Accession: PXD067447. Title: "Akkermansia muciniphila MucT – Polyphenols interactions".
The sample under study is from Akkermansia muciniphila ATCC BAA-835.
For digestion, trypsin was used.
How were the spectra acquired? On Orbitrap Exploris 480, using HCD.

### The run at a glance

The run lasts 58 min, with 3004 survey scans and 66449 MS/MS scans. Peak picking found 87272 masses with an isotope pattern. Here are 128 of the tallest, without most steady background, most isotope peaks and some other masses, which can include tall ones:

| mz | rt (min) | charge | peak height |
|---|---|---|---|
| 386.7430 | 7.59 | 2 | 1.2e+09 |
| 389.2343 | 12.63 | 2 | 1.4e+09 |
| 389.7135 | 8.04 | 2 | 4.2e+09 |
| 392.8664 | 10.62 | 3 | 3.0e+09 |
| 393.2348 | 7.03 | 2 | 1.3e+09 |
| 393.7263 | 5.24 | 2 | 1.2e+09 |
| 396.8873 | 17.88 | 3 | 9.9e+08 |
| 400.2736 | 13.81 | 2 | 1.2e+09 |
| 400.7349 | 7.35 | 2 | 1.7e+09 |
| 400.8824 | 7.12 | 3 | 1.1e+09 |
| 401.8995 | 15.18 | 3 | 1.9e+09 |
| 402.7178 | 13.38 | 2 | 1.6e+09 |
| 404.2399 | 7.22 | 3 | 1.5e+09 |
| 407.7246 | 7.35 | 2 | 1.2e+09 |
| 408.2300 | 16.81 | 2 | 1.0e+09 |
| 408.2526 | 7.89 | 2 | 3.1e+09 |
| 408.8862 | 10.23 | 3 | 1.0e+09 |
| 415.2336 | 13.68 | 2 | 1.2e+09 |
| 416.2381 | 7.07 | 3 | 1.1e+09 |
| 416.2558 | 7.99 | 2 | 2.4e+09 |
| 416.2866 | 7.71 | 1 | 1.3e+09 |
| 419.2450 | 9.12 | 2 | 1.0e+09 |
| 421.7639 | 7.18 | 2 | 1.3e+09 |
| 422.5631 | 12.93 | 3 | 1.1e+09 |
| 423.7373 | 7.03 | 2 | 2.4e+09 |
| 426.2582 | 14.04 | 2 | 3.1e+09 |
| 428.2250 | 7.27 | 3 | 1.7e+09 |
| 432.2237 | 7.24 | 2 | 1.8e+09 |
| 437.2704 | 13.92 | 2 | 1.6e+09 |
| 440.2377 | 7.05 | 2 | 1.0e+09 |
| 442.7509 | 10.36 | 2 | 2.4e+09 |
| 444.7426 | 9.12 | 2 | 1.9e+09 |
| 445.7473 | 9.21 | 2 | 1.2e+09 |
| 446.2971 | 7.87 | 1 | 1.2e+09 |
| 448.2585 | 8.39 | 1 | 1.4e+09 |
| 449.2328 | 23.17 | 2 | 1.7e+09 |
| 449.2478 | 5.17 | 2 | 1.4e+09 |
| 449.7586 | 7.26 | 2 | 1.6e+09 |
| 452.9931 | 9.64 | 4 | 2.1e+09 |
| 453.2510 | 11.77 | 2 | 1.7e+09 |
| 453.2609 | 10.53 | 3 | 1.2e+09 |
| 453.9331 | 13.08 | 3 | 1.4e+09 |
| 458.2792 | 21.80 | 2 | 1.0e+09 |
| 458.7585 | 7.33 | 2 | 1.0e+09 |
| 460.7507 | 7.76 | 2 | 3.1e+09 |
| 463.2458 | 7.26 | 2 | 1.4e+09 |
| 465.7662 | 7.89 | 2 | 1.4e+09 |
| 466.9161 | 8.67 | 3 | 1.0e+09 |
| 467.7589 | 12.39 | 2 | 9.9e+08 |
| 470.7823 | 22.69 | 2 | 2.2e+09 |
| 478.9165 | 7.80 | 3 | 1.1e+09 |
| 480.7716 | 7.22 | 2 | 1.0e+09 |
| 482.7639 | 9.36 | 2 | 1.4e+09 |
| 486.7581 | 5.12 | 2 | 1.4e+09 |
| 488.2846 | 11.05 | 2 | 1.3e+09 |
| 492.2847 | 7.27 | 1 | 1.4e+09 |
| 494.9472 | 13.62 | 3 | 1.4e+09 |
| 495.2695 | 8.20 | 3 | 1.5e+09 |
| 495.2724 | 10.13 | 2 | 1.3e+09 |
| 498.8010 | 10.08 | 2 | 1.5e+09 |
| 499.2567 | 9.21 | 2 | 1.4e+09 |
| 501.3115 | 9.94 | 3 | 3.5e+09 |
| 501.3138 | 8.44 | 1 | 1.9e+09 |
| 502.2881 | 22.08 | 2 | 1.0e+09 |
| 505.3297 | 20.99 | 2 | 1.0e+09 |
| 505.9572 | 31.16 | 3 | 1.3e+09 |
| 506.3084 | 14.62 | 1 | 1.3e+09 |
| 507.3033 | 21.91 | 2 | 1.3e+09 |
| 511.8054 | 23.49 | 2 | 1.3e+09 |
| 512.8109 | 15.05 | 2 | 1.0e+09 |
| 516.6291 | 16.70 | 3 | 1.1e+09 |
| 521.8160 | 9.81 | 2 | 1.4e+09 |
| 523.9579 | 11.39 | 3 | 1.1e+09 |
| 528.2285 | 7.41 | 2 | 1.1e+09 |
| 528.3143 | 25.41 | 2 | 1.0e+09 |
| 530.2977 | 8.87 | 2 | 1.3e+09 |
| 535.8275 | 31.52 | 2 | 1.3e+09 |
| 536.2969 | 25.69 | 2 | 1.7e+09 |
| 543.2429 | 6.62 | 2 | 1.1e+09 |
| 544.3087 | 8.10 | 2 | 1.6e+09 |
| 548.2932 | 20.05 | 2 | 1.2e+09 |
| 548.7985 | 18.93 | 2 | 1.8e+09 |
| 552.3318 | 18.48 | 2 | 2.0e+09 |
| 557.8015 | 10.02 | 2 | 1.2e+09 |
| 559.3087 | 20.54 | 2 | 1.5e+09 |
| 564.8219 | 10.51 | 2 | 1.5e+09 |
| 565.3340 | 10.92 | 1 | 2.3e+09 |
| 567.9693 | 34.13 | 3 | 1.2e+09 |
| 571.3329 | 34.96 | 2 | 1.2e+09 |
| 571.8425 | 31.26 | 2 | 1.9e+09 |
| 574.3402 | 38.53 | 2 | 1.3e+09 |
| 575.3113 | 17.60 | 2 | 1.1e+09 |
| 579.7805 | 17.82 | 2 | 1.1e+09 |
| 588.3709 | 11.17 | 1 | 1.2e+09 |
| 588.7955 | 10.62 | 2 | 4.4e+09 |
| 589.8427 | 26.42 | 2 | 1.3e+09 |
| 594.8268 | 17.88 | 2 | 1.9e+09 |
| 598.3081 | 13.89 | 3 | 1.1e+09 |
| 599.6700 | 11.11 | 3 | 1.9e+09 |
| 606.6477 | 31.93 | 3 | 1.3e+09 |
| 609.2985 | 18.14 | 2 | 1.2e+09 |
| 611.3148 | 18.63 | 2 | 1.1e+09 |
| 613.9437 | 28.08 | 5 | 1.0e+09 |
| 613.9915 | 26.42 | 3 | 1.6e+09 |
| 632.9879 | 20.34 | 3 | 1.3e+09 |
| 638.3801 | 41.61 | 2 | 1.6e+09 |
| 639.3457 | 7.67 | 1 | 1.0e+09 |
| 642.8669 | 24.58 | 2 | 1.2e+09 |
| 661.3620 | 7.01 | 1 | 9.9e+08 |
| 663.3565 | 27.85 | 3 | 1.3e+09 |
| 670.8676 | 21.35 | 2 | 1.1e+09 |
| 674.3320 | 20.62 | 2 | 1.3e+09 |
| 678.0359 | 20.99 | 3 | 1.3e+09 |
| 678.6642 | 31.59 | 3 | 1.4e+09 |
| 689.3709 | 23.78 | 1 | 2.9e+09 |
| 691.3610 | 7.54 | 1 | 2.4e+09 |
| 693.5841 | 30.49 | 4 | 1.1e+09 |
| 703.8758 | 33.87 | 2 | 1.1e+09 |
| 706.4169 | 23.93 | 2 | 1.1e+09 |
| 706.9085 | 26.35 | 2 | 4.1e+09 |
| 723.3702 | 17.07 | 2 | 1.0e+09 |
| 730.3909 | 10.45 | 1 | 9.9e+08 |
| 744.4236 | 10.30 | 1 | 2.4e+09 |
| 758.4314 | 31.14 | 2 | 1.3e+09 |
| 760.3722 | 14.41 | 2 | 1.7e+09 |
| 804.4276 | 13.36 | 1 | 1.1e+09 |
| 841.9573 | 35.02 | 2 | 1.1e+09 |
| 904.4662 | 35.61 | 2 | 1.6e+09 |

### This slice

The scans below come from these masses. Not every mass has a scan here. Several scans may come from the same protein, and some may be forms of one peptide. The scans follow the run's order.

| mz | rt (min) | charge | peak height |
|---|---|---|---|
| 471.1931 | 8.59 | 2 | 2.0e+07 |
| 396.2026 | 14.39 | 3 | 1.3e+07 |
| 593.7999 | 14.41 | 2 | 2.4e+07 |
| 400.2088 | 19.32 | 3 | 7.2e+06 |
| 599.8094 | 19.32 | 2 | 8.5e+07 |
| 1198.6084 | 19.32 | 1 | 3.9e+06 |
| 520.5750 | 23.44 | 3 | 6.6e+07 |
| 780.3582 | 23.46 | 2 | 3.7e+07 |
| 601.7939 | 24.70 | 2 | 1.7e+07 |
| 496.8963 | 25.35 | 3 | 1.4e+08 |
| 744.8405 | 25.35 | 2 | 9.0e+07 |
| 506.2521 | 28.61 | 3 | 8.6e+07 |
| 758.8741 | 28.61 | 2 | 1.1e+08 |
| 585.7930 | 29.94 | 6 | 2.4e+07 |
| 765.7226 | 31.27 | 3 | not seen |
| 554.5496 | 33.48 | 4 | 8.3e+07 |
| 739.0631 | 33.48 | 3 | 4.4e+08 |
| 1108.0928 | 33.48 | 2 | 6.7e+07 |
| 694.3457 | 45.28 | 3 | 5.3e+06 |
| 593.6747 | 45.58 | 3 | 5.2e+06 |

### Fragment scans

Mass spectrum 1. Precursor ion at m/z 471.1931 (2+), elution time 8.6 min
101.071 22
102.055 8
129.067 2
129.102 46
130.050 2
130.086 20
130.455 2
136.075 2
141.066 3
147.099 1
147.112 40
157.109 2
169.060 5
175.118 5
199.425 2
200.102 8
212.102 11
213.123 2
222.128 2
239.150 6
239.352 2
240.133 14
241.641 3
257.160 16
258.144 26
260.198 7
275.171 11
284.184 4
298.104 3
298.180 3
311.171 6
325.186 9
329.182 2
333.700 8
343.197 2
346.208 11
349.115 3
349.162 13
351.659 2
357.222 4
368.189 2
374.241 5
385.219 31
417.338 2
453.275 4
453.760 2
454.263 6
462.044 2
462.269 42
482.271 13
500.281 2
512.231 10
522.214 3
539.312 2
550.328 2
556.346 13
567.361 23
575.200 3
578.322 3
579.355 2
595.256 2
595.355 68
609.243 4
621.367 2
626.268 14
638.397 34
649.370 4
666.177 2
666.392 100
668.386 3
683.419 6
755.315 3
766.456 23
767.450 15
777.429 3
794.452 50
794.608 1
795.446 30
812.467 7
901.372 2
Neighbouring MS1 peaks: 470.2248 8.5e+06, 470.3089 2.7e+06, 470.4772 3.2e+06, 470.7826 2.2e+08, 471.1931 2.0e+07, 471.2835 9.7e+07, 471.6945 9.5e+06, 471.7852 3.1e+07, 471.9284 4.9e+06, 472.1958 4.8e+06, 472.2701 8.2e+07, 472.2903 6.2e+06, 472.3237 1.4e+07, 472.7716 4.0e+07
Fragment ions:
| m/z | ion |
|---|---|
| 175.118 | y1 |
| 349.162 | y2 |
| 512.231 | y3 |
| 626.268 | y4 |
| 755.315 | y5 |
| 157.109 | y1-H2O |
| 609.243 | y4-NH3 |
| 169.060 | b2-H2O |
| 298.104 | b3-H2O |
| 575.200 | b5-H2O |
| 102.055 | a1 |
| 136.075 | imm Y |
Interpretation: EGENYC[Propionamide]R
Confidence in the match: 40%

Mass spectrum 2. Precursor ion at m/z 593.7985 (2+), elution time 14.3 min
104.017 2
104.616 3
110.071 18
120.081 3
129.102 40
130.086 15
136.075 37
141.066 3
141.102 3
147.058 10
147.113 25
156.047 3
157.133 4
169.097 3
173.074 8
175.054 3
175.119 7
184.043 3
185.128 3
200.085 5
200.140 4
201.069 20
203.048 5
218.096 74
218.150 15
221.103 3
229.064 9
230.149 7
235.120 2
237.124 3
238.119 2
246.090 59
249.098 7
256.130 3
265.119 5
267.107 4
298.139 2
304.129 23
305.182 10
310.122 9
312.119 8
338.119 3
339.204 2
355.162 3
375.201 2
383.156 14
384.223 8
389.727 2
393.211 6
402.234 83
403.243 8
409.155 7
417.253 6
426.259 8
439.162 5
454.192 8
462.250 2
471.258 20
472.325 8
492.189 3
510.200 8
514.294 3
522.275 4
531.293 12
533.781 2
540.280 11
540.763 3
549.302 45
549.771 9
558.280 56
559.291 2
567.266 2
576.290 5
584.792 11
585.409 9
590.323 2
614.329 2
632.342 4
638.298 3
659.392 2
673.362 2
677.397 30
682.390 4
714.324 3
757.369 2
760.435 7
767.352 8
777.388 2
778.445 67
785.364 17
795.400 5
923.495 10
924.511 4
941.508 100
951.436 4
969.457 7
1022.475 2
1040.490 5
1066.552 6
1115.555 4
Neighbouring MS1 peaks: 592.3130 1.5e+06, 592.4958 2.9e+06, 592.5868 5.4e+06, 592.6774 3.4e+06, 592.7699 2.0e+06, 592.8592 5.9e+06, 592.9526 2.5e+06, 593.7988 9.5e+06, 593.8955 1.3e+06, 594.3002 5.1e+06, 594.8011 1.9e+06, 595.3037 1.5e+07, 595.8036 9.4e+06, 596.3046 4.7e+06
Fragment ions:
| m/z | ion |
|---|---|
| 147.113 | y1 |
| 218.150 | y2 |
| 305.182 | y3 |
| 402.234 | y4 |
| 549.302 | y5 |
| 677.397 | y6 |
| 339.204 | y6++ |
| 778.445 | y7 |
| 389.727 | y7++ |
| 941.508 | y8 |
| 471.258 | y8++ |
| 1115.555 | y9 |
| 558.280 | y9++ |
| 246.090 | b2 |
| 409.155 | b3 |
| 510.200 | b4 |
| 638.298 | b5 |
| 785.364 | b6 |
| 969.457 | b8 |
| 1040.490 | b9 |
| 129.102 | y1-H2O |
| 130.086 | y1-NH3 |
| 200.140 | y2-H2O |
| 384.223 | y4-H2O |
| 531.293 | y5-H2O |
| 659.392 | y6-H2O |
| 760.435 | y7-H2O |
| 923.495 | y8-H2O |
| 462.250 | y8-H2O++ |
| 549.771 | y9-NH3++ |
| 492.189 | b4-H2O |
| 767.352 | b6-H2O |
| 951.436 | b8-H2O |
| 1022.475 | b9-H2O |
| 218.096 | a2 |
| 757.369 | a6 |
| 584.792 | precursor-H2O++ |
| 230.149 | internal TK |
| 237.124 | internal YT-CO |
| 238.119 | internal PSA-H2O |
| 256.130 | internal PSA |
| 265.119 | internal YT |
| 310.122 | internal C[Propionamide]Y-CO |
| 338.119 | internal C[Propionamide]Y |
| 375.201 | internal YTK-H2O |
| 393.211 | internal YTK |
| 439.162 | internal C[Propionamide]YT |
| 540.280 | internal YTKF |
| 120.081 | imm F |
| 136.075 | imm Y |
Interpretation: AC[Propionamide]YTKFPSAK
Confidence in the match: 90%

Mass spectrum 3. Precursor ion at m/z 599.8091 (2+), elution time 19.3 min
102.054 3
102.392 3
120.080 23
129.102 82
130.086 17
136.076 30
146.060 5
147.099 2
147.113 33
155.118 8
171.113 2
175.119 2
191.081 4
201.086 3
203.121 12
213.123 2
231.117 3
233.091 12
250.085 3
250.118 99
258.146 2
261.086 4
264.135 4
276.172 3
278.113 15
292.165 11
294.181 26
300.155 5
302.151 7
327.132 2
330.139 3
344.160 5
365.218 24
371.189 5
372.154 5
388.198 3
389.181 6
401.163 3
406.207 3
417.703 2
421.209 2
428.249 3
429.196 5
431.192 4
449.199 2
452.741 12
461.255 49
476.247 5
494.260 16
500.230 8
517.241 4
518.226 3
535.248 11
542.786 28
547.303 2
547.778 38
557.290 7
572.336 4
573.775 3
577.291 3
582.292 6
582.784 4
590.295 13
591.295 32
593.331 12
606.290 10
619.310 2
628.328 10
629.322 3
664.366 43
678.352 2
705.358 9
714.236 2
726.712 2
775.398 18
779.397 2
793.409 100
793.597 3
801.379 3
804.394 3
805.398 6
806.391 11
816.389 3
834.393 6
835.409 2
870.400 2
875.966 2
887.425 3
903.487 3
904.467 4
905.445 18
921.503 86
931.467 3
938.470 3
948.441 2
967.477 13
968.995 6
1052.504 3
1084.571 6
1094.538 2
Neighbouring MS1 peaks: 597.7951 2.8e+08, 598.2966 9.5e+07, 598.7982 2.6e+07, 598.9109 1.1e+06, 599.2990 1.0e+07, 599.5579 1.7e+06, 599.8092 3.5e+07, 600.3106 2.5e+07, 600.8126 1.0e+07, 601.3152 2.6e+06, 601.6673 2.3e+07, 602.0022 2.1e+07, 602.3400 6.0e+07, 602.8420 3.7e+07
Fragment ions:
| m/z | ion |
|---|---|
| 147.113 | y1 |
| 294.181 | y2 |
| 365.218 | y3 |
| 494.260 | y4 |
| 593.331 | y5 |
| 664.366 | y6 |
| 793.409 | y7 |
| 921.503 | y8 |
| 461.255 | y8++ |
| 1084.571 | y9 |
| 542.786 | y9++ |
| 278.113 | b2 |
| 406.207 | b3 |
| 535.248 | b4 |
| 606.290 | b5 |
| 705.358 | b6 |
| 834.393 | b7 |
| 417.703 | b7++ |
| 905.445 | b8 |
| 1052.504 | b9 |
| 129.102 | y1-H2O |
| 130.086 | y1-NH3 |
| 276.172 | y2-H2O |
| 476.247 | y4-H2O |
| 775.398 | y7-H2O |
| 903.487 | y8-H2O |
| 904.467 | y8-NH3 |
| 452.741 | y8-NH3++ |
| 261.086 | b2-NH3 |
| 388.198 | b3-H2O |
| 389.181 | b3-NH3 |
| 517.241 | b4-H2O |
| 518.226 | b4-NH3 |
| 816.389 | b7-H2O |
| 887.425 | b8-H2O |
| 250.118 | a2 |
| 591.295 | precursor-NH3++ |
| 171.113 | internal AV |
| 201.086 | internal EA |
| 258.146 | internal KE |
| 292.165 | internal YK |
| 300.155 | internal EAV |
| 421.209 | internal YKE |
| 428.249 | internal KEAV |
| 429.196 | internal EAVE |
| 102.054 | imm E |
| 120.080 | imm F |
| 136.076 | imm Y |
Interpretation: NYKEAVEAFK
Confidence in the match: 99%

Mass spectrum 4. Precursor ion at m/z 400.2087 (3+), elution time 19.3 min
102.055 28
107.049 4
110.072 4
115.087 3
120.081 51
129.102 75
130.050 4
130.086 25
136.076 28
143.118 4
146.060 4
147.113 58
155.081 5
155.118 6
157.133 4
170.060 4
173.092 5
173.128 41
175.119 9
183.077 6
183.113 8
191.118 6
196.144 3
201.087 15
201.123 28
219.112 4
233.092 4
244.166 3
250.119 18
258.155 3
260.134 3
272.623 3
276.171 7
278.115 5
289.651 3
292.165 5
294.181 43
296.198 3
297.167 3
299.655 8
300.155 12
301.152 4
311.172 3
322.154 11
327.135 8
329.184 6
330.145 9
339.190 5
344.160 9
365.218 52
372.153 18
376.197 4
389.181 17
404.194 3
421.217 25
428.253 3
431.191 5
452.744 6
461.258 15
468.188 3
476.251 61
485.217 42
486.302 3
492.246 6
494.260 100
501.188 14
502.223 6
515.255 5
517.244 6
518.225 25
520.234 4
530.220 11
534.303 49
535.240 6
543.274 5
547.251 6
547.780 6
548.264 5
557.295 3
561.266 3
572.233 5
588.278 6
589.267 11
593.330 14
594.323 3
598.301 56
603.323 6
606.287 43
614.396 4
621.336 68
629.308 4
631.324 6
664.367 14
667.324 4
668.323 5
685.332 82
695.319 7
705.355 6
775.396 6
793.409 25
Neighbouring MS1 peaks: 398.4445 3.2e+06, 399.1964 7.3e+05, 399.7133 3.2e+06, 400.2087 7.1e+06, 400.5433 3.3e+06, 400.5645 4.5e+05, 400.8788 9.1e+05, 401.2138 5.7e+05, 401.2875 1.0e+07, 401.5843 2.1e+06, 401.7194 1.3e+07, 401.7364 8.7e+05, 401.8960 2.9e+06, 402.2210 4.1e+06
Same neutral mass as scan 3, at another charge and at about the same time. Recurring here: scan 3's y1, y2, y3, y4, y5, y6, y7 and y8++.
Fragment ions:
| m/z | ion |
|---|---|
| 147.113 | y1 |
| 294.181 | y2 |
| 365.218 | y3 |
| 183.113 | y3++ |
| 494.260 | y4 |
| 593.330 | y5 |
| 297.167 | y5++ |
| 664.367 | y6 |
| 793.409 | y7 |
| 461.258 | y8++ |
| 278.115 | b2 |
| 606.287 | b5 |
| 705.355 | b6 |
| 129.102 | y1-H2O |
| 130.086 | y1-NH3 |
| 276.171 | y2-H2O |
| 476.251 | y4-H2O |
| 775.396 | y7-H2O |
| 452.744 | y8-NH3++ |
| 389.181 | b3-NH3 |
| 517.244 | b4-H2O |
| 518.225 | b4-NH3 |
| 588.278 | b5-H2O |
| 589.267 | b5-NH3 |
| 250.119 | a2 |
| 173.092 | internal EA-CO |
| 183.077 | internal EA-H2O |
| 191.118 | internal AF-CO |
| 201.087 | internal EA |
| 219.112 | internal AF |
| 292.165 | internal YK |
| 300.155 | internal EAV |
| 311.172 | internal KEA-H2O |
| 329.184 | internal KEA |
| 428.253 | internal KEAV |
| 492.246 | internal YKEA |
| 102.055 | imm E |
| 120.081 | imm F |
| 136.076 | imm Y |
Interpretation: NYKEAVEAFK
Confidence in the match: 99%

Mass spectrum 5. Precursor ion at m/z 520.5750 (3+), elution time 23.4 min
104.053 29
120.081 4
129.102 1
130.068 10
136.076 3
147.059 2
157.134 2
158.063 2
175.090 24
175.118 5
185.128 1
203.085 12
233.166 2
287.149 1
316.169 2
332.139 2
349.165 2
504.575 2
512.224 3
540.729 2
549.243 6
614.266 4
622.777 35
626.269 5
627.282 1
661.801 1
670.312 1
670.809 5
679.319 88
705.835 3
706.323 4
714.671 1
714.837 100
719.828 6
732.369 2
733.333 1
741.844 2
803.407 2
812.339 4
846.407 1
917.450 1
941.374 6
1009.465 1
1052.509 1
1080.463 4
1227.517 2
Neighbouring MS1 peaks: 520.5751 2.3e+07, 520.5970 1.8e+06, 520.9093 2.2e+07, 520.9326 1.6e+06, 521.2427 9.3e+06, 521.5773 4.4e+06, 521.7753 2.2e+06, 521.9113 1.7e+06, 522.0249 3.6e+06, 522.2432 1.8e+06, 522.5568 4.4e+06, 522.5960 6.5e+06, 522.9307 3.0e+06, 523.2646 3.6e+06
Fragment ions:
| m/z | ion |
|---|---|
| 175.118 | y1 |
| 349.165 | y2 |
| 512.224 | y3 |
| 626.269 | y4 |
| 812.339 | y6 |
| 941.374 | y7 |
| 549.243 | y8++ |
| 622.777 | y9++ |
| 679.319 | y10++ |
| 714.837 | y11++ |
| 203.085 | b2 |
| 316.169 | b3 |
| 332.139 | y2-NH3 |
| 540.729 | y8-NH3++ |
| 1227.517 | y9-NH3 |
| 614.266 | y9-NH3++ |
| 670.312 | y10-H2O++ |
| 670.809 | y10-NH3++ |
| 705.835 | y11-H2O++ |
| 706.323 | y11-NH3++ |
| 175.090 | a2 |
| 157.134 | internal AL-CO |
| 185.128 | internal AL |
| 104.053 | imm M |
| 120.081 | imm F |
| 136.076 | imm Y |
Interpretation: MALFREGENYC[Propionamide]R
Confidence in the match: 90%

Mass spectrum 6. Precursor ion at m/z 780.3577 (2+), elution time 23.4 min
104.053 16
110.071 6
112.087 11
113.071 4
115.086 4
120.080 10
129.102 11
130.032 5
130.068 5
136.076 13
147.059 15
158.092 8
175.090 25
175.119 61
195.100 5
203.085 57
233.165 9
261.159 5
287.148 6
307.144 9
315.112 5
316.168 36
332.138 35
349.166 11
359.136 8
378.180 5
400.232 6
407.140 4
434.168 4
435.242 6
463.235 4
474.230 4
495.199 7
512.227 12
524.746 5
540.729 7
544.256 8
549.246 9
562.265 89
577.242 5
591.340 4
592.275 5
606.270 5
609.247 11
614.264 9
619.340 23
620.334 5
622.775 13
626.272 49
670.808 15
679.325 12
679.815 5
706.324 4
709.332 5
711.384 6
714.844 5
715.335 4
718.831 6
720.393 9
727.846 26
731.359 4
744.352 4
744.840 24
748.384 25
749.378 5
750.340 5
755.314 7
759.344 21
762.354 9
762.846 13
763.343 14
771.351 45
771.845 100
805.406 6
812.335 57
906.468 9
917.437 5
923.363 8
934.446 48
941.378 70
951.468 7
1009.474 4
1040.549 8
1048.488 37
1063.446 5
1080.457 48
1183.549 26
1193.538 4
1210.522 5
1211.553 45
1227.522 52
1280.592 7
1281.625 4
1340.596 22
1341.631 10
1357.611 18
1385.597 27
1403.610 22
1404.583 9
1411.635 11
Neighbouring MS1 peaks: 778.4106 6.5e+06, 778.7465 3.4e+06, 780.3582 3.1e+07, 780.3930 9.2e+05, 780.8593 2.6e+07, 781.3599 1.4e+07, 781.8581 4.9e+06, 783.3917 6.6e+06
The same neutral mass as scan 5, in a different charge state and at about the same time. Recurring here: scan 5's y3, y4, y6, y7, y8++, y9++, y10++ and y11++.
Fragment ions:
| m/z | ion |
|---|---|
| 175.119 | y1 |
| 349.166 | y2 |
| 512.227 | y3 |
| 626.272 | y4 |
| 755.314 | y5 |
| 812.335 | y6 |
| 941.378 | y7 |
| 549.246 | y8++ |
| 622.775 | y9++ |
| 679.325 | y10++ |
| 714.844 | y11++ |
| 203.085 | b2 |
| 316.168 | b3 |
| 463.235 | b4 |
| 619.340 | b5 |
| 748.384 | b6 |
| 805.406 | b7 |
| 934.446 | b8 |
| 1048.488 | b9 |
| 524.746 | b9++ |
| 1211.553 | b10 |
| 606.270 | b10++ |
| 1385.597 | b11 |
| 158.092 | y1-NH3 |
| 332.138 | y2-NH3 |
| 495.199 | y3-NH3 |
| 609.247 | y4-NH3 |
| 923.363 | y7-H2O |
| 1080.457 | y8-NH3 |
| 540.729 | y8-NH3++ |
| 1227.522 | y9-NH3 |
| 614.264 | y9-NH3++ |
| 1340.596 | y10-NH3 |
| 670.808 | y10-NH3++ |
| 1411.635 | y11-NH3 |
| 706.324 | y11-NH3++ |
| 731.359 | b6-NH3 |
| 1193.538 | b10-H2O |
| 175.090 | a2 |
| 435.242 | a4 |
| 591.340 | a5 |
| 1183.549 | a10 |
| 1357.611 | a11 |
| 771.351 | precursor-H2O++ |
| 771.845 | precursor-NH3++ |
| 233.165 | internal LF-CO |
| 261.159 | internal LF |
| 104.053 | imm M |
| 112.087 | imm R-NH3 |
| 120.080 | imm F |
| 136.076 | imm Y |
Interpretation: MALFREGENYC[Propionamide]R
Confidence in the match: 90%

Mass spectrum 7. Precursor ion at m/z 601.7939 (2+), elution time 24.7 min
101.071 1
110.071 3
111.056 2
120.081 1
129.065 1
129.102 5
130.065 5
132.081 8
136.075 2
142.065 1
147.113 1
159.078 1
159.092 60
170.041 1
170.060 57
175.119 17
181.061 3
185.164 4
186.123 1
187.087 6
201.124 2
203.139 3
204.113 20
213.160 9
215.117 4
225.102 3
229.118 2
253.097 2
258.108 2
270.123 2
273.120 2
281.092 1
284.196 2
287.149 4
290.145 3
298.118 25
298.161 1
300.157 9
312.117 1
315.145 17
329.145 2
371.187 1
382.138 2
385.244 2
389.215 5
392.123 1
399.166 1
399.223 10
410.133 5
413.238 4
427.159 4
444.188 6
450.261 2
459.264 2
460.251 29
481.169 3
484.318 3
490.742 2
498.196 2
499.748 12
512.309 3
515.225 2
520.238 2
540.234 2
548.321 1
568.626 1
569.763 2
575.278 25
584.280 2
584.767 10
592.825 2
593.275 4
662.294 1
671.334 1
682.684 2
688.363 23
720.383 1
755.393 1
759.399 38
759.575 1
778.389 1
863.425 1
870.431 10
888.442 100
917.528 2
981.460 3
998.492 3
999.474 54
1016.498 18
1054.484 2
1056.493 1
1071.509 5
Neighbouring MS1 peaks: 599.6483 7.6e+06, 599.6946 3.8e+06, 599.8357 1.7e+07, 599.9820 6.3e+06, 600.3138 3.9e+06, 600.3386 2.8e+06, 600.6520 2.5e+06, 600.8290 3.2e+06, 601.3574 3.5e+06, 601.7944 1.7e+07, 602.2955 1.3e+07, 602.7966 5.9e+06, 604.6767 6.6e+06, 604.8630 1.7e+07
Fragment ions:
| m/z | ion |
|---|---|
| 175.119 | y1 |
| 290.145 | y2 |
| 389.215 | y3 |
| 460.251 | y4 |
| 575.278 | y5 |
| 688.363 | y6 |
| 759.399 | y7 |
| 888.442 | y8 |
| 1016.498 | y9 |
| 315.145 | b2 |
| 444.188 | b3 |
| 515.225 | b4 |
| 273.120 | y2-NH3 |
| 671.334 | y6-NH3 |
| 870.431 | y8-H2O |
| 998.492 | y9-H2O |
| 999.474 | y9-NH3 |
| 499.748 | y9-H2O++ |
| 298.118 | b2-NH3 |
| 427.159 | b3-NH3 |
| 498.196 | b4-NH3 |
| 287.149 | a2 |
| 593.275 | precursor-NH3++ |
| 201.124 | internal LD-CO |
| 229.118 | internal LD |
| 258.108 | internal QE |
| 300.157 | internal ALD |
| 329.145 | internal QEA |
| 399.223 | internal LDAV |
| 101.071 | imm Q |
| 159.092 | imm W |
Interpretation: WQEALDAVDR
Confidence in the match: 99%

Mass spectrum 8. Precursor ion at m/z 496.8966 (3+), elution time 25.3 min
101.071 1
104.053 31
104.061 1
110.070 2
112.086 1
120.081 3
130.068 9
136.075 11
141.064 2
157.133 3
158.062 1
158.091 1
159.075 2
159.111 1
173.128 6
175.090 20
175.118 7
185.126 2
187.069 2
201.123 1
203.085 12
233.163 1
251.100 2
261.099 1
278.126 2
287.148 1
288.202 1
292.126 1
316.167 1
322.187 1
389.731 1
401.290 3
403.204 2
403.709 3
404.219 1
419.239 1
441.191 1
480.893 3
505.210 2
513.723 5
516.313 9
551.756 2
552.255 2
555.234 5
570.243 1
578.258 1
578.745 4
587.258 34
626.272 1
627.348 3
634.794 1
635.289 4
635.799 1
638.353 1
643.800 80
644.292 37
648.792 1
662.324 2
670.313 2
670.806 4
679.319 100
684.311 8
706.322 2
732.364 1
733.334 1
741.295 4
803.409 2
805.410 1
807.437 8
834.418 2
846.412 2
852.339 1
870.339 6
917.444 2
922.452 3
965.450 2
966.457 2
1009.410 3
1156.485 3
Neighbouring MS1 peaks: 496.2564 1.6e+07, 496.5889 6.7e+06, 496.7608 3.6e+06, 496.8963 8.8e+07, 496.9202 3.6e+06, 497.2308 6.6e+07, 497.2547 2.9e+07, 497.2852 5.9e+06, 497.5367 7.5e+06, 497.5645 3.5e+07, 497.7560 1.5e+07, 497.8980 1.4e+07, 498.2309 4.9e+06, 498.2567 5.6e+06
Against scan 6, the neutral mass is about 71.03 Da lighter. Recurring here: that scan's b2, b3 and y1. Shifted by that mass: that scan's y2 to 278.126, y3 to 441.191, y4 to 555.234, y6 to 741.295, y7 to 870.339.
Fragment ions:
| m/z | ion |
|---|---|
| 175.118 | y1 |
| 278.126 | y2 |
| 441.191 | y3 |
| 555.234 | y4 |
| 741.295 | y6 |
| 870.339 | y7 |
| 513.723 | y8++ |
| 587.258 | y9++ |
| 643.800 | y10++ |
| 679.319 | y11++ |
| 203.085 | b2 |
| 316.167 | b3 |
| 403.204 | b7++ |
| 158.091 | y1-NH3 |
| 261.099 | y2-NH3 |
| 1009.410 | y8-NH3 |
| 505.210 | y8-NH3++ |
| 1156.485 | y9-NH3 |
| 578.258 | y9-H2O++ |
| 578.745 | y9-NH3++ |
| 634.794 | y10-H2O++ |
| 635.289 | y10-NH3++ |
| 670.313 | y11-H2O++ |
| 670.806 | y11-NH3++ |
| 175.090 | a2 |
| 159.075 | internal EG-CO |
| 187.069 | internal EG |
| 104.053 | imm M |
| 112.086 | imm R-NH3 |
| 120.081 | imm F |
| 136.075 | imm Y |
Interpretation: MALFREGENYCR
Confidence in the match: 99%

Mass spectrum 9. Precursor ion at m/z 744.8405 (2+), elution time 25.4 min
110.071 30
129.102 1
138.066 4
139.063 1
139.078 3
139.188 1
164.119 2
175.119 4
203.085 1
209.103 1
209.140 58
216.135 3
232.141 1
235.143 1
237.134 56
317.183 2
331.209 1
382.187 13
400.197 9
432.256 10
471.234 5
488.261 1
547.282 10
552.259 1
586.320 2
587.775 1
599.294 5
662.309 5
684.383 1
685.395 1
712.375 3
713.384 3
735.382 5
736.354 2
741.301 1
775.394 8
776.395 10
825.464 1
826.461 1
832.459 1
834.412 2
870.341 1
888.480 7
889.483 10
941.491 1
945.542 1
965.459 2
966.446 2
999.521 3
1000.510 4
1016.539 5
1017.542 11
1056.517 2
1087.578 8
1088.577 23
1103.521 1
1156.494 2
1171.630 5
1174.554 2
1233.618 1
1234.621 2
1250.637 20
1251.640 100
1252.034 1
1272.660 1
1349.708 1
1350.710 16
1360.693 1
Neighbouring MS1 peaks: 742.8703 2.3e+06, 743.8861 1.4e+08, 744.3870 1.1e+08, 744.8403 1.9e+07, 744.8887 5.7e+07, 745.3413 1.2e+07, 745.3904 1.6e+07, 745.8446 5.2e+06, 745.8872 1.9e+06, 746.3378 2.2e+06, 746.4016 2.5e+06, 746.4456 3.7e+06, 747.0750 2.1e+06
Same neutral mass as scan 8, in a different charge state and at about the same time. Recurring here: that scan's b2, y1, y6 and y7.
Fragment ions:
| m/z | ion |
|---|---|
| 175.119 | y1 |
| 741.301 | y6 |
| 870.341 | y7 |
| 203.085 | b2 |
| 1156.494 | y9-NH3 |
Interpretation: MALFREGENYCR
Confidence in the match: 90%

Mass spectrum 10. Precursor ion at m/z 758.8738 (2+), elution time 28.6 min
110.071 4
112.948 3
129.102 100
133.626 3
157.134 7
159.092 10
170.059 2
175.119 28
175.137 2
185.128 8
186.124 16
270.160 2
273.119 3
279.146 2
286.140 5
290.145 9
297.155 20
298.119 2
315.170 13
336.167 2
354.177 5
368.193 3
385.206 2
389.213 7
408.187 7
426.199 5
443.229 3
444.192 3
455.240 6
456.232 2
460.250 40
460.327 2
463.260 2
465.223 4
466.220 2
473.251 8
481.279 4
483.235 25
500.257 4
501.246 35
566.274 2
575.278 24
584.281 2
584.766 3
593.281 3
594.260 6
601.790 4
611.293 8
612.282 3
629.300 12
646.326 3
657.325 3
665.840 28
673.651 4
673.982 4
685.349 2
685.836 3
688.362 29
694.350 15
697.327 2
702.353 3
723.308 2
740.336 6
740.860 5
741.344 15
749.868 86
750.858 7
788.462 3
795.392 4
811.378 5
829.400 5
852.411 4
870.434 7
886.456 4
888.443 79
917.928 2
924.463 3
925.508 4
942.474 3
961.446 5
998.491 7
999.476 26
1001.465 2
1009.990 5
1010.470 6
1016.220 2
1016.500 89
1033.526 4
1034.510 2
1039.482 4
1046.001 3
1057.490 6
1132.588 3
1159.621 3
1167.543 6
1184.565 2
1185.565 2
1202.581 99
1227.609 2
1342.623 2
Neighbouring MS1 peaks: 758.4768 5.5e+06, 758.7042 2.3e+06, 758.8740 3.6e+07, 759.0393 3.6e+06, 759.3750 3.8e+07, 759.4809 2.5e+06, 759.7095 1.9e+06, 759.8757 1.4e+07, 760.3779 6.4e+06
Relative to scan 7, the neutral mass is about 314.16 Da heavier. The peaks in common include scan 7's y1, y2, y3, y4, y5, y6, y8 and y9. Shifted by that mass: that scan's b2 to 629.300 (b5 here).
Fragment ions:
| m/z | ion |
|---|---|
| 175.119 | y1 |
| 290.145 | y2 |
| 389.213 | y3 |
| 460.250 | y4 |
| 575.278 | y5 |
| 688.362 | y6 |
| 888.443 | y8 |
| 1016.500 | y9 |
| 1202.581 | y10 |
| 601.790 | y10++ |
| 665.840 | y11++ |
| 694.350 | y12++ |
| 315.170 | b3 |
| 501.246 | b4 |
| 629.300 | b5 |
| 942.474 | b8 |
| 1057.490 | b9 |
| 1227.609 | b11 |
| 1342.623 | b12 |
| 273.119 | y2-NH3 |
| 443.229 | y4-NH3 |
| 336.167 | y6-NH3++ |
| 870.434 | y8-H2O |
| 998.491 | y9-H2O |
| 999.476 | y9-NH3 |
| 1184.565 | y10-H2O |
| 1185.565 | y10-NH3 |
| 593.281 | y10-NH3++ |
| 657.325 | y11-NH3++ |
| 685.349 | y12-H2O++ |
| 685.836 | y12-NH3++ |
| 297.155 | b3-H2O |
| 483.235 | b4-H2O |
| 611.293 | b5-H2O |
| 612.282 | b5-NH3 |
| 740.336 | b6-H2O |
| 811.378 | b7-H2O |
| 924.463 | b8-H2O |
| 1039.482 | b9-H2O |
| 473.251 | a4 |
| 749.868 | precursor-H2O++ |
| 157.134 | internal AL-CO |
| 185.128 | internal AL |
| 186.124 | internal GK |
| 286.140 | internal DAV |
| 500.257 | internal GKWQ |
| 159.092 | imm W |
Interpretation: EGKWQEALDAVDR
Confidence in the match: 99%

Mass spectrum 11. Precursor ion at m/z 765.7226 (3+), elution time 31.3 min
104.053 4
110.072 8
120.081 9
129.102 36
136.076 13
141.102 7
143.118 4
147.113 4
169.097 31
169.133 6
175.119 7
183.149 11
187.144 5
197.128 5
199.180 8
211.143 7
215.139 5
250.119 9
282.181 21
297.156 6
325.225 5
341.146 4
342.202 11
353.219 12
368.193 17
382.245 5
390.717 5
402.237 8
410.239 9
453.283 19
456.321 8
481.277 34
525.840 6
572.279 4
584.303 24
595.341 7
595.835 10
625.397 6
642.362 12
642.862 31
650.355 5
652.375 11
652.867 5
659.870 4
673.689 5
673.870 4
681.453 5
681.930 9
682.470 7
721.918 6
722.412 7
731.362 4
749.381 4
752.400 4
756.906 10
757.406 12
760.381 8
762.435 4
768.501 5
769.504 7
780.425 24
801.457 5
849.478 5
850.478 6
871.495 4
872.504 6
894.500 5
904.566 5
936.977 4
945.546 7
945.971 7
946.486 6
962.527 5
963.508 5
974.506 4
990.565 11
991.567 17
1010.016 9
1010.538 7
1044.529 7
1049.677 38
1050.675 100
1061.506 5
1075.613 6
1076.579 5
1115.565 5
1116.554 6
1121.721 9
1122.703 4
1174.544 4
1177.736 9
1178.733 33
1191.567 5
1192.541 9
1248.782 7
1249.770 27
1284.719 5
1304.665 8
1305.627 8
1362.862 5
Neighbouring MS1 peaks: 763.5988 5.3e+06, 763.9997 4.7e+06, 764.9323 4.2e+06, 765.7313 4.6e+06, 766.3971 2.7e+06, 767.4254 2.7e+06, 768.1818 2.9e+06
Fragment ions:
| m/z | ion |
|---|---|
| 147.113 | y1 |
| 402.237 | y4 |
| 1044.529 | y9 |
| 1115.565 | y10 |
| 129.102 | y1-H2O |
| 936.977 | y17-NH3++ |
| 250.119 | a2 |
| 120.081 | imm F |
| 136.076 | imm Y |
Interpretation: NYKEAVEAFKACYTKFPSAK
Confidence in the match: 60%

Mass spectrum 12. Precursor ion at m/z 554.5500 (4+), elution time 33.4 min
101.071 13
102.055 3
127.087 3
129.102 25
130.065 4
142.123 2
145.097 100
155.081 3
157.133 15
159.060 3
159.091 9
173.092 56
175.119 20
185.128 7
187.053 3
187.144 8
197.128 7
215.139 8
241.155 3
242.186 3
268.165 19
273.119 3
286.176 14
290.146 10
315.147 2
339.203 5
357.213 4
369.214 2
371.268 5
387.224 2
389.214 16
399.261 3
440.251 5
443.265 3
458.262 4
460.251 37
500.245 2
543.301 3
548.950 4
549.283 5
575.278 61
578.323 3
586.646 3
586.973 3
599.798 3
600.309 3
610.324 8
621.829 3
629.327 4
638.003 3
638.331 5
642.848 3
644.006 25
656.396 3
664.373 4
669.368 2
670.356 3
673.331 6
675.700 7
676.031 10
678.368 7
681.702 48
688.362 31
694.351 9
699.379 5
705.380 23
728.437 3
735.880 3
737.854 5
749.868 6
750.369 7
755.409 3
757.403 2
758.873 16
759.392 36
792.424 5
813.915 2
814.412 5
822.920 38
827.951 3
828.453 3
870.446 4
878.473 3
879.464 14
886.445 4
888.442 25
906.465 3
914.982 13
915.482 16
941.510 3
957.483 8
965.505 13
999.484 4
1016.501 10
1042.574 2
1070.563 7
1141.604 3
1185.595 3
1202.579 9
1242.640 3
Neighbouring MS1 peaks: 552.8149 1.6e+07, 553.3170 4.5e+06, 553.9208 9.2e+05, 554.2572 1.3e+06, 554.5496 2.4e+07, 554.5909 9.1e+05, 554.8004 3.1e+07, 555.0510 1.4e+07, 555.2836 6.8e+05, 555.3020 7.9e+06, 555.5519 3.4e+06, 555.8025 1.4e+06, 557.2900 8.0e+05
Compared with scan 10, this peptide measures about 698.44 Da heavier. Recurring here: that scan's y3, y4, y5, y6, y8, y9, y10 and y12++.
Fragment ions:
| m/z | ion |
|---|---|
| 175.119 | y1 |
| 290.146 | y2 |
| 389.214 | y3 |
| 460.251 | y4 |
| 575.278 | y5 |
| 688.362 | y6 |
| 759.392 | y7 |
| 888.442 | y8 |
| 1016.501 | y9 |
| 1202.579 | y10 |
| 694.351 | y12++ |
| 758.873 | y13++ |
| 822.920 | y14++ |
| 548.950 | y14+++ |
| 879.464 | y15++ |
| 586.646 | y15+++ |
| 914.982 | y16++ |
| 610.324 | y16+++ |
| 965.505 | y17++ |
| 644.006 | y17+++ |
| 681.702 | y18+++ |
| 705.380 | y19+++ |
| 173.092 | b2 |
| 286.176 | b3 |
| 387.224 | b4 |
| 458.262 | b5 |
| 664.373 | b12++ |
| 878.473 | b16++ |
| 273.119 | y2-NH3 |
| 670.356 | y6-H2O |
| 500.245 | y9-NH3++ |
| 749.868 | y13-H2O++ |
| 813.915 | y14-H2O++ |
| 814.412 | y14-NH3++ |
| 906.465 | y16-NH3++ |
| 155.081 | b2-H2O |
| 268.165 | b3-H2O |
| 369.214 | b4-H2O |
| 440.251 | b5-H2O |
| 755.409 | b14-H2O++ |
| 145.097 | a2 |
| 157.133 | internal AL-CO |
| 185.128 | internal AL |
| 187.144 | internal LT-CO |
| 197.128 | internal LT-H2O |
| 215.139 | internal LT |
| 242.186 | internal IK |
| 315.147 | internal WQ |
| 357.213 | internal ALTA |
| 399.261 | internal LTAI |
| 101.071 | imm Q |
| 102.055 | imm E |
| 159.091 | imm W |
| 549.283 | y14+++ isotope |
| 750.369 | y13-H2O++ isotope |
| 915.482 | y16++ isotope |
Interpretation: TALTAIKEGKWQEALDAVDR
Confidence in the match: 99%

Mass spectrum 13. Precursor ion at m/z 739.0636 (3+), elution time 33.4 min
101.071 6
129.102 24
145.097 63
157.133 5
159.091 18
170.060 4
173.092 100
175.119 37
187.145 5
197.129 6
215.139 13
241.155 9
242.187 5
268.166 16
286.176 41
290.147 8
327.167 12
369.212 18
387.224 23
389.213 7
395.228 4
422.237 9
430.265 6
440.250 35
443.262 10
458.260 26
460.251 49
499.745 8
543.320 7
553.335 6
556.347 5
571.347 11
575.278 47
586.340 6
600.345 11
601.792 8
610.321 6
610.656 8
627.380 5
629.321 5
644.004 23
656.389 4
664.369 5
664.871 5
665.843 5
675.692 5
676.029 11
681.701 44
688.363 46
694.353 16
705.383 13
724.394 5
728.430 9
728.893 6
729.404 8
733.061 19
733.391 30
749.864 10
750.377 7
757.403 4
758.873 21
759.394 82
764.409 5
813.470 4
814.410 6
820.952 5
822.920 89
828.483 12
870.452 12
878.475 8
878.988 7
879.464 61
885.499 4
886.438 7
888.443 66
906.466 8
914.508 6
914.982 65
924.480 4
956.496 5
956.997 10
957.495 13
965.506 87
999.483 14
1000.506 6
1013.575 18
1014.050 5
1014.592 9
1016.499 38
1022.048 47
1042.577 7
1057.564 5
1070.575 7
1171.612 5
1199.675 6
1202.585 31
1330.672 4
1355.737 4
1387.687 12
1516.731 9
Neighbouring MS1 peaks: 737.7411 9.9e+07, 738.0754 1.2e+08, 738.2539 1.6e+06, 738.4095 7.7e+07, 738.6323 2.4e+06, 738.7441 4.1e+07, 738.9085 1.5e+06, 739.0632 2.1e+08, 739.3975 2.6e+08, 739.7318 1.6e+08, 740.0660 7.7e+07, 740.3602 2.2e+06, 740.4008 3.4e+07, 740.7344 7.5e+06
Same neutral mass as scan 12, in a different charge state and at about the same time. The peaks in common include scan 12's y13++, y14++, y15++, y16++, y17++, y17+++, y18+++ and y19+++.
Fragment ions:
| m/z | ion |
|---|---|
| 175.119 | y1 |
| 290.147 | y2 |
| 389.213 | y3 |
| 460.251 | y4 |
| 575.278 | y5 |
| 688.363 | y6 |
| 759.394 | y7 |
| 888.443 | y8 |
| 1016.499 | y9 |
| 1202.585 | y10 |
| 601.792 | y10++ |
| 1330.672 | y11 |
| 665.843 | y11++ |
| 1387.687 | y12 |
| 694.353 | y12++ |
| 1516.731 | y13 |
| 758.873 | y13++ |
| 822.920 | y14++ |
| 879.464 | y15++ |
| 914.982 | y16++ |
| 965.506 | y17++ |
| 644.004 | y17+++ |
| 1022.048 | y18++ |
| 681.701 | y18+++ |
| 1057.564 | y19++ |
| 705.383 | y19+++ |
| 173.092 | b2 |
| 286.176 | b3 |
| 387.224 | b4 |
| 458.260 | b5 |
| 571.347 | b6 |
| 828.483 | b8 |
| 885.499 | b9 |
| 443.262 | b9++ |
| 1199.675 | b11 |
| 600.345 | b11++ |
| 664.369 | b12++ |
| 728.893 | b13++ |
| 764.409 | b14++ |
| 820.952 | b15++ |
| 878.475 | b16++ |
| 999.483 | y9-NH3 |
| 499.745 | y9-H2O++ |
| 749.864 | y13-H2O++ |
| 814.410 | y14-NH3++ |
| 870.452 | y15-H2O++ |
| 906.466 | y16-NH3++ |
| 956.496 | y17-H2O++ |
| 956.997 | y17-NH3++ |
| 268.166 | b3-H2O |
| 369.212 | b4-H2O |
| 440.250 | b5-H2O |
| 553.335 | b6-H2O |
| 145.097 | a2 |
| 430.265 | a5 |
| 733.061 | precursor-H2O+++ |
| 733.391 | precursor-NH3+++ |
| 187.145 | internal LT-CO |
| 197.129 | internal LT-H2O |
| 215.139 | internal LT |
| 242.187 | internal IK |
| 101.071 | imm Q |
| 159.091 | imm W |
| 664.871 | b12++ isotope |
| 957.495 | y17-NH3++ isotope |
Interpretation: TALTAIKEGKWQEALDAVDR
Confidence in the match: 99%

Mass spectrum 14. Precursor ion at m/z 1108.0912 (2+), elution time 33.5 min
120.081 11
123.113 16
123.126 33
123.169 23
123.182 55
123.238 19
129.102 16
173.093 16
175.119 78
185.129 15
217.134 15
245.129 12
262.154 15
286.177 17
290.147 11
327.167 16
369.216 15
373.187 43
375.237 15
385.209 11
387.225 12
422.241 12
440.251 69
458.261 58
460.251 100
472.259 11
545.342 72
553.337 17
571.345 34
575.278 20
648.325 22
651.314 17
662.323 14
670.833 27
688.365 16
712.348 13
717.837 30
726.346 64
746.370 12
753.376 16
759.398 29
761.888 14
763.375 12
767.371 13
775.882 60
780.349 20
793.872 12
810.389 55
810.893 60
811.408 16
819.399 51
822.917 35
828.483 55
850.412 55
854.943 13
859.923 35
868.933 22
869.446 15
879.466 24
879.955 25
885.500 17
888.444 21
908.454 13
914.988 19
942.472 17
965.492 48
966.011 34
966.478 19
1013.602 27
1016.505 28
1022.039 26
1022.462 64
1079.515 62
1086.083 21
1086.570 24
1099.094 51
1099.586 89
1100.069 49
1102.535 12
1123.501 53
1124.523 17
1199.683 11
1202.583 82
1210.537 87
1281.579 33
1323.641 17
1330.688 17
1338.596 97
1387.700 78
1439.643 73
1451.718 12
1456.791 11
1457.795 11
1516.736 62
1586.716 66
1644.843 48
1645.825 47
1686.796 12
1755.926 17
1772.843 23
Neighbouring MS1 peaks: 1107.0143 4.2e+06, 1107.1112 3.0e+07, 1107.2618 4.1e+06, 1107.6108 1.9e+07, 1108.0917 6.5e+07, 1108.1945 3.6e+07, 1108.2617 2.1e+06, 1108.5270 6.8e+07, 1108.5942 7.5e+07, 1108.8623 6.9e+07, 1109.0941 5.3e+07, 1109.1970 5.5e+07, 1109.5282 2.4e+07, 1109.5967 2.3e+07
The same neutral mass as scan 13, at another charge and at about the same time. The peaks in common include scan 13's y10, y11, y12, y13, y14++, y15++, y16++ and y18++.
Fragment ions:
| m/z | ion |
|---|---|
| 175.119 | y1 |
| 290.147 | y2 |
| 460.251 | y4 |
| 575.278 | y5 |
| 688.365 | y6 |
| 759.398 | y7 |
| 888.444 | y8 |
| 1016.505 | y9 |
| 1202.583 | y10 |
| 1330.688 | y11 |
| 1387.700 | y12 |
| 1516.736 | y13 |
| 1644.843 | y14 |
| 822.917 | y14++ |
| 879.466 | y15++ |
| 914.988 | y16++ |
| 1022.039 | y18++ |
| 173.093 | b2 |
| 286.177 | b3 |
| 387.225 | b4 |
| 458.261 | b5 |
| 571.345 | b6 |
| 828.483 | b8 |
| 885.500 | b9 |
| 1013.602 | b10 |
| 1199.683 | b11 |
| 1456.791 | b13 |
| 1755.926 | b16 |
| 369.216 | b4-H2O |
| 440.251 | b5-H2O |
| 553.337 | b6-H2O |
| 1099.094 | precursor-H2O++ |
| 1099.586 | precursor-NH3++ |
| 1457.795 | b13 isotope |
Interpretation: TALTAIKEGKWQEALDAVDR
Confidence in the match: 99%
Apparently also in the isolation window: IAEAEHEKGNPFQVSVFTGASTGDSCDGILSR (3+), giving b2 185.129, y2 262.154, y3 375.237, b4 385.209, y5 545.342, b6 651.314, y7 763.375, b7 780.349, y8 850.412, b8 908.454, y10 1022.462, b10 1079.515, y11 1123.501, y12 1210.537, y13 1281.579, b12 1323.641, y14 1338.596, y15 1439.643, y16 1586.716

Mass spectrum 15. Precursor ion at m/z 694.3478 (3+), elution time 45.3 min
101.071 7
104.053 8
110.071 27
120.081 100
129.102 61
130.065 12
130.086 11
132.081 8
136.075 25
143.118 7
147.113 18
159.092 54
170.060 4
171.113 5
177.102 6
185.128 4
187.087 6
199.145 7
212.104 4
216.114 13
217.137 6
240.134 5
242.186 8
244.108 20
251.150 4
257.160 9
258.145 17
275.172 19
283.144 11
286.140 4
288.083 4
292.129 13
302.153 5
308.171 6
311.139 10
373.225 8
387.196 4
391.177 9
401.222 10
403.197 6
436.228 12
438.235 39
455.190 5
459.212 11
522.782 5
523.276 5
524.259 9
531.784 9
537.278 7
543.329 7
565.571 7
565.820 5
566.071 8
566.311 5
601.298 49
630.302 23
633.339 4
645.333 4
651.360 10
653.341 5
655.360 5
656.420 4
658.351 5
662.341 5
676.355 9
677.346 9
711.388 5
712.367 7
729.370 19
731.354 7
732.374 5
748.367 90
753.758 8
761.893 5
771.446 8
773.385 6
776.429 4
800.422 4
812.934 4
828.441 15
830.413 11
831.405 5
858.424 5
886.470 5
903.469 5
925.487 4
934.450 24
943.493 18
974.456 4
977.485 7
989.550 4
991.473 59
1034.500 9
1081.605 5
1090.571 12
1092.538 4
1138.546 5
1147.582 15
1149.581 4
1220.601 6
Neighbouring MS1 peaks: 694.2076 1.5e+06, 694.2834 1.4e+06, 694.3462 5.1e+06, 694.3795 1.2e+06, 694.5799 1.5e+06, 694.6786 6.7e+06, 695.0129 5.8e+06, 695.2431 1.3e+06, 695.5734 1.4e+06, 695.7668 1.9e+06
Fragment ions:
| m/z | ion |
|---|---|
| 147.113 | y1 |
| 275.172 | y2 |
| 438.235 | y3 |
| 601.298 | y4 |
| 748.367 | y5 |
| 934.450 | y6 |
| 991.473 | y7 |
| 1138.546 | y8 |
| 242.186 | b2 |
| 373.225 | b3 |
| 543.329 | b5 |
| 656.420 | b6 |
| 771.446 | b7 |
| 886.470 | b8 |
| 943.493 | b9 |
| 1090.571 | b10 |
| 1147.582 | b11 |
| 129.102 | y1-H2O |
| 130.086 | y1-NH3 |
| 257.160 | y2-H2O |
| 258.145 | y2-NH3 |
| 459.212 | y6-NH3++ |
| 925.487 | b9-H2O |
| 143.118 | internal LG-CO |
| 171.113 | internal LG |
| 216.114 | internal GW-CO |
| 244.108 | internal GW |
| 283.144 | internal FY-CO |
| 286.140 | internal GLD |
| 288.083 | internal DDG |
| 292.129 | internal YQ |
| 302.153 | internal MLG |
| 311.139 | internal FY |
| 391.177 | internal FGW |
| 455.190 | internal YYQ |
| 101.071 | imm Q |
| 104.053 | imm M |
| 120.081 | imm F |
| 136.075 | imm Y |
| 159.092 | imm W |
Interpretation: IKMLGLDDGFGWFYYQK
Confidence in the match: 99%

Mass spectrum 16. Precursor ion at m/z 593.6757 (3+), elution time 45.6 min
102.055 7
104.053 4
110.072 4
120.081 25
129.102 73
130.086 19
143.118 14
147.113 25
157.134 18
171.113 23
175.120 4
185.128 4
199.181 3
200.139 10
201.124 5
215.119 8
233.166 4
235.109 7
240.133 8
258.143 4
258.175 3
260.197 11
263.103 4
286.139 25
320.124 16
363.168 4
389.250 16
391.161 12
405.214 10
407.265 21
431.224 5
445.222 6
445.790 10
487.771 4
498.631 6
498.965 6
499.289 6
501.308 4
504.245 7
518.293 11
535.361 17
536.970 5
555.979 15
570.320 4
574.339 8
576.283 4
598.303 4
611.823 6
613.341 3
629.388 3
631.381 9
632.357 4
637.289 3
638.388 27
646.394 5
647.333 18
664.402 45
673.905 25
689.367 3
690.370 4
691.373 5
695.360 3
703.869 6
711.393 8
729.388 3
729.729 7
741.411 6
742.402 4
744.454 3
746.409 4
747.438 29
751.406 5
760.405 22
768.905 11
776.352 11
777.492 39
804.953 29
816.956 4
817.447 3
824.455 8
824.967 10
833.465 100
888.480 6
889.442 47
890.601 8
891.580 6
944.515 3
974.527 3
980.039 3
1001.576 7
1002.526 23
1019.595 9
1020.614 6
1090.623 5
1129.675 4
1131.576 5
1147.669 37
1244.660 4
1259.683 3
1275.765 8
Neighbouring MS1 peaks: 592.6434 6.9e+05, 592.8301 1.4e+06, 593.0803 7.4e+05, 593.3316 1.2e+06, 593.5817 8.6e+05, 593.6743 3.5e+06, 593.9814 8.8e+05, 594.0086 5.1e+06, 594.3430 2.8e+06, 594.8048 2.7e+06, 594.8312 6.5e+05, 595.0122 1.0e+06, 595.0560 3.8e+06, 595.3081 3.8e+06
Fragment ions:
| m/z | ion |
|---|---|
| 147.113 | y1 |
| 260.197 | y2 |
| 407.265 | y3 |
| 535.361 | y4 |
| 664.402 | y5 |
| 777.492 | y6 |
| 389.250 | y6++ |
| 445.790 | y7++ |
| 1147.669 | y10 |
| 574.339 | y10++ |
| 1275.765 | y11 |
| 638.388 | y11++ |
| 673.905 | y12++ |
| 747.438 | y13++ |
| 498.631 | y13+++ |
| 804.953 | y14++ |
| 536.970 | y14+++ |
| 833.465 | y15++ |
| 555.979 | y15+++ |
| 171.113 | b2 |
| 286.139 | b3 |
| 504.245 | b5 |
| 689.367 | b7 |
| 760.405 | b8 |
| 889.442 | b9 |
| 445.222 | b9++ |
| 1002.526 | b10 |
| 1244.660 | b12 |
| 816.956 | b15++ |
| 129.102 | y1-H2O |
| 130.086 | y1-NH3 |
| 646.394 | y5-H2O |
| 501.308 | y8-H2O++ |
| 629.388 | y11-H2O++ |
| 824.455 | y15-H2O++ |
| 751.406 | b14-H2O++ |
| 143.118 | a2 |
| 258.143 | a3 |
| 974.527 | a10 |
| 200.139 | internal AK |
| 235.109 | internal DF-CO |
| 263.103 | internal DF |
| 320.124 | internal GDF |
| 391.161 | internal GDFA |
| 405.214 | internal EKF |
| 102.055 | imm E |
| 120.081 | imm F |
| 498.965 | y13+++ isotope |
Interpretation: LGDFAKGAELLEKFLK
Confidence in the match: 99%

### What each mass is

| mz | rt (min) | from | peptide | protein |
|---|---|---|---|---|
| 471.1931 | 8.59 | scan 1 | EGENYC[Propionamide]R (only a guess) | Tetratricopeptide TPR_2 repeat protein (B2UP12), if the peptide is right |
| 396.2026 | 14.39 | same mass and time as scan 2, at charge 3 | AC[Propionamide]YTKFPSAK | Tetratricopeptide TPR_2 repeat protein (B2UP12) |
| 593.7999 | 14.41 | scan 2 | AC[Propionamide]YTKFPSAK | Tetratricopeptide TPR_2 repeat protein (B2UP12) |
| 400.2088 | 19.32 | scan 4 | NYKEAVEAFK | Tetratricopeptide TPR_2 repeat protein (B2UP12) |
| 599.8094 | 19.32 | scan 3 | NYKEAVEAFK | Tetratricopeptide TPR_2 repeat protein (B2UP12) |
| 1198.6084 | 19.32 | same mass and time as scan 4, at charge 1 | NYKEAVEAFK | Tetratricopeptide TPR_2 repeat protein (B2UP12) |
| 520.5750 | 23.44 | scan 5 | MALFREGENYC[Propionamide]R | Tetratricopeptide TPR_2 repeat protein (B2UP12) |
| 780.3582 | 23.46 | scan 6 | MALFREGENYC[Propionamide]R | Tetratricopeptide TPR_2 repeat protein (B2UP12) |
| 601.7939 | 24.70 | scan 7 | WQEALDAVDR | Tetratricopeptide TPR_2 repeat protein (B2UP12) |
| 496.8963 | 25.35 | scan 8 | MALFREGENYCR | Tetratricopeptide TPR_2 repeat protein (B2UP12) |
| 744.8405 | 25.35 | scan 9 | MALFREGENYCR | Tetratricopeptide TPR_2 repeat protein (B2UP12) |
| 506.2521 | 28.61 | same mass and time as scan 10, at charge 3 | EGKWQEALDAVDR | Tetratricopeptide TPR_2 repeat protein (B2UP12) |
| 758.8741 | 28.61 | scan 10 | EGKWQEALDAVDR | Tetratricopeptide TPR_2 repeat protein (B2UP12) |
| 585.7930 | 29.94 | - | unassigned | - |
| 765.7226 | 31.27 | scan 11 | NYKEAVEAFKACYTKFPSAK (uncertain) | Tetratricopeptide TPR_2 repeat protein (B2UP12), if the peptide is right |
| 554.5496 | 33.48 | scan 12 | TALTAIKEGKWQEALDAVDR | Tetratricopeptide TPR_2 repeat protein (B2UP12) |
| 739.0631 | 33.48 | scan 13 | TALTAIKEGKWQEALDAVDR | Tetratricopeptide TPR_2 repeat protein (B2UP12) |
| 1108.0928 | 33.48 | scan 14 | TALTAIKEGKWQEALDAVDR | Tetratricopeptide TPR_2 repeat protein (B2UP12) |
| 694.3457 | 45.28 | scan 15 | IKMLGLDDGFGWFYYQK | Tetratricopeptide TPR_2 repeat protein (B2UP12) |
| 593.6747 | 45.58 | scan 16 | LGDFAKGAELLEKFLK | Tetratricopeptide TPR_2 repeat protein (B2UP12) |

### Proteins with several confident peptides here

- Scans 2, 3, 4, 5, 6, 7, 8, 9, 10, 12, 13, 14, 15 and 16: 8 peptides of Tetratricopeptide TPR_2 repeat protein (Amuc_0544, B2UP12). These scans cover residues 38-57, 66-82, 91-110 and 116-143 of its 1077 residues. Scans 1 and 11 may belong here too.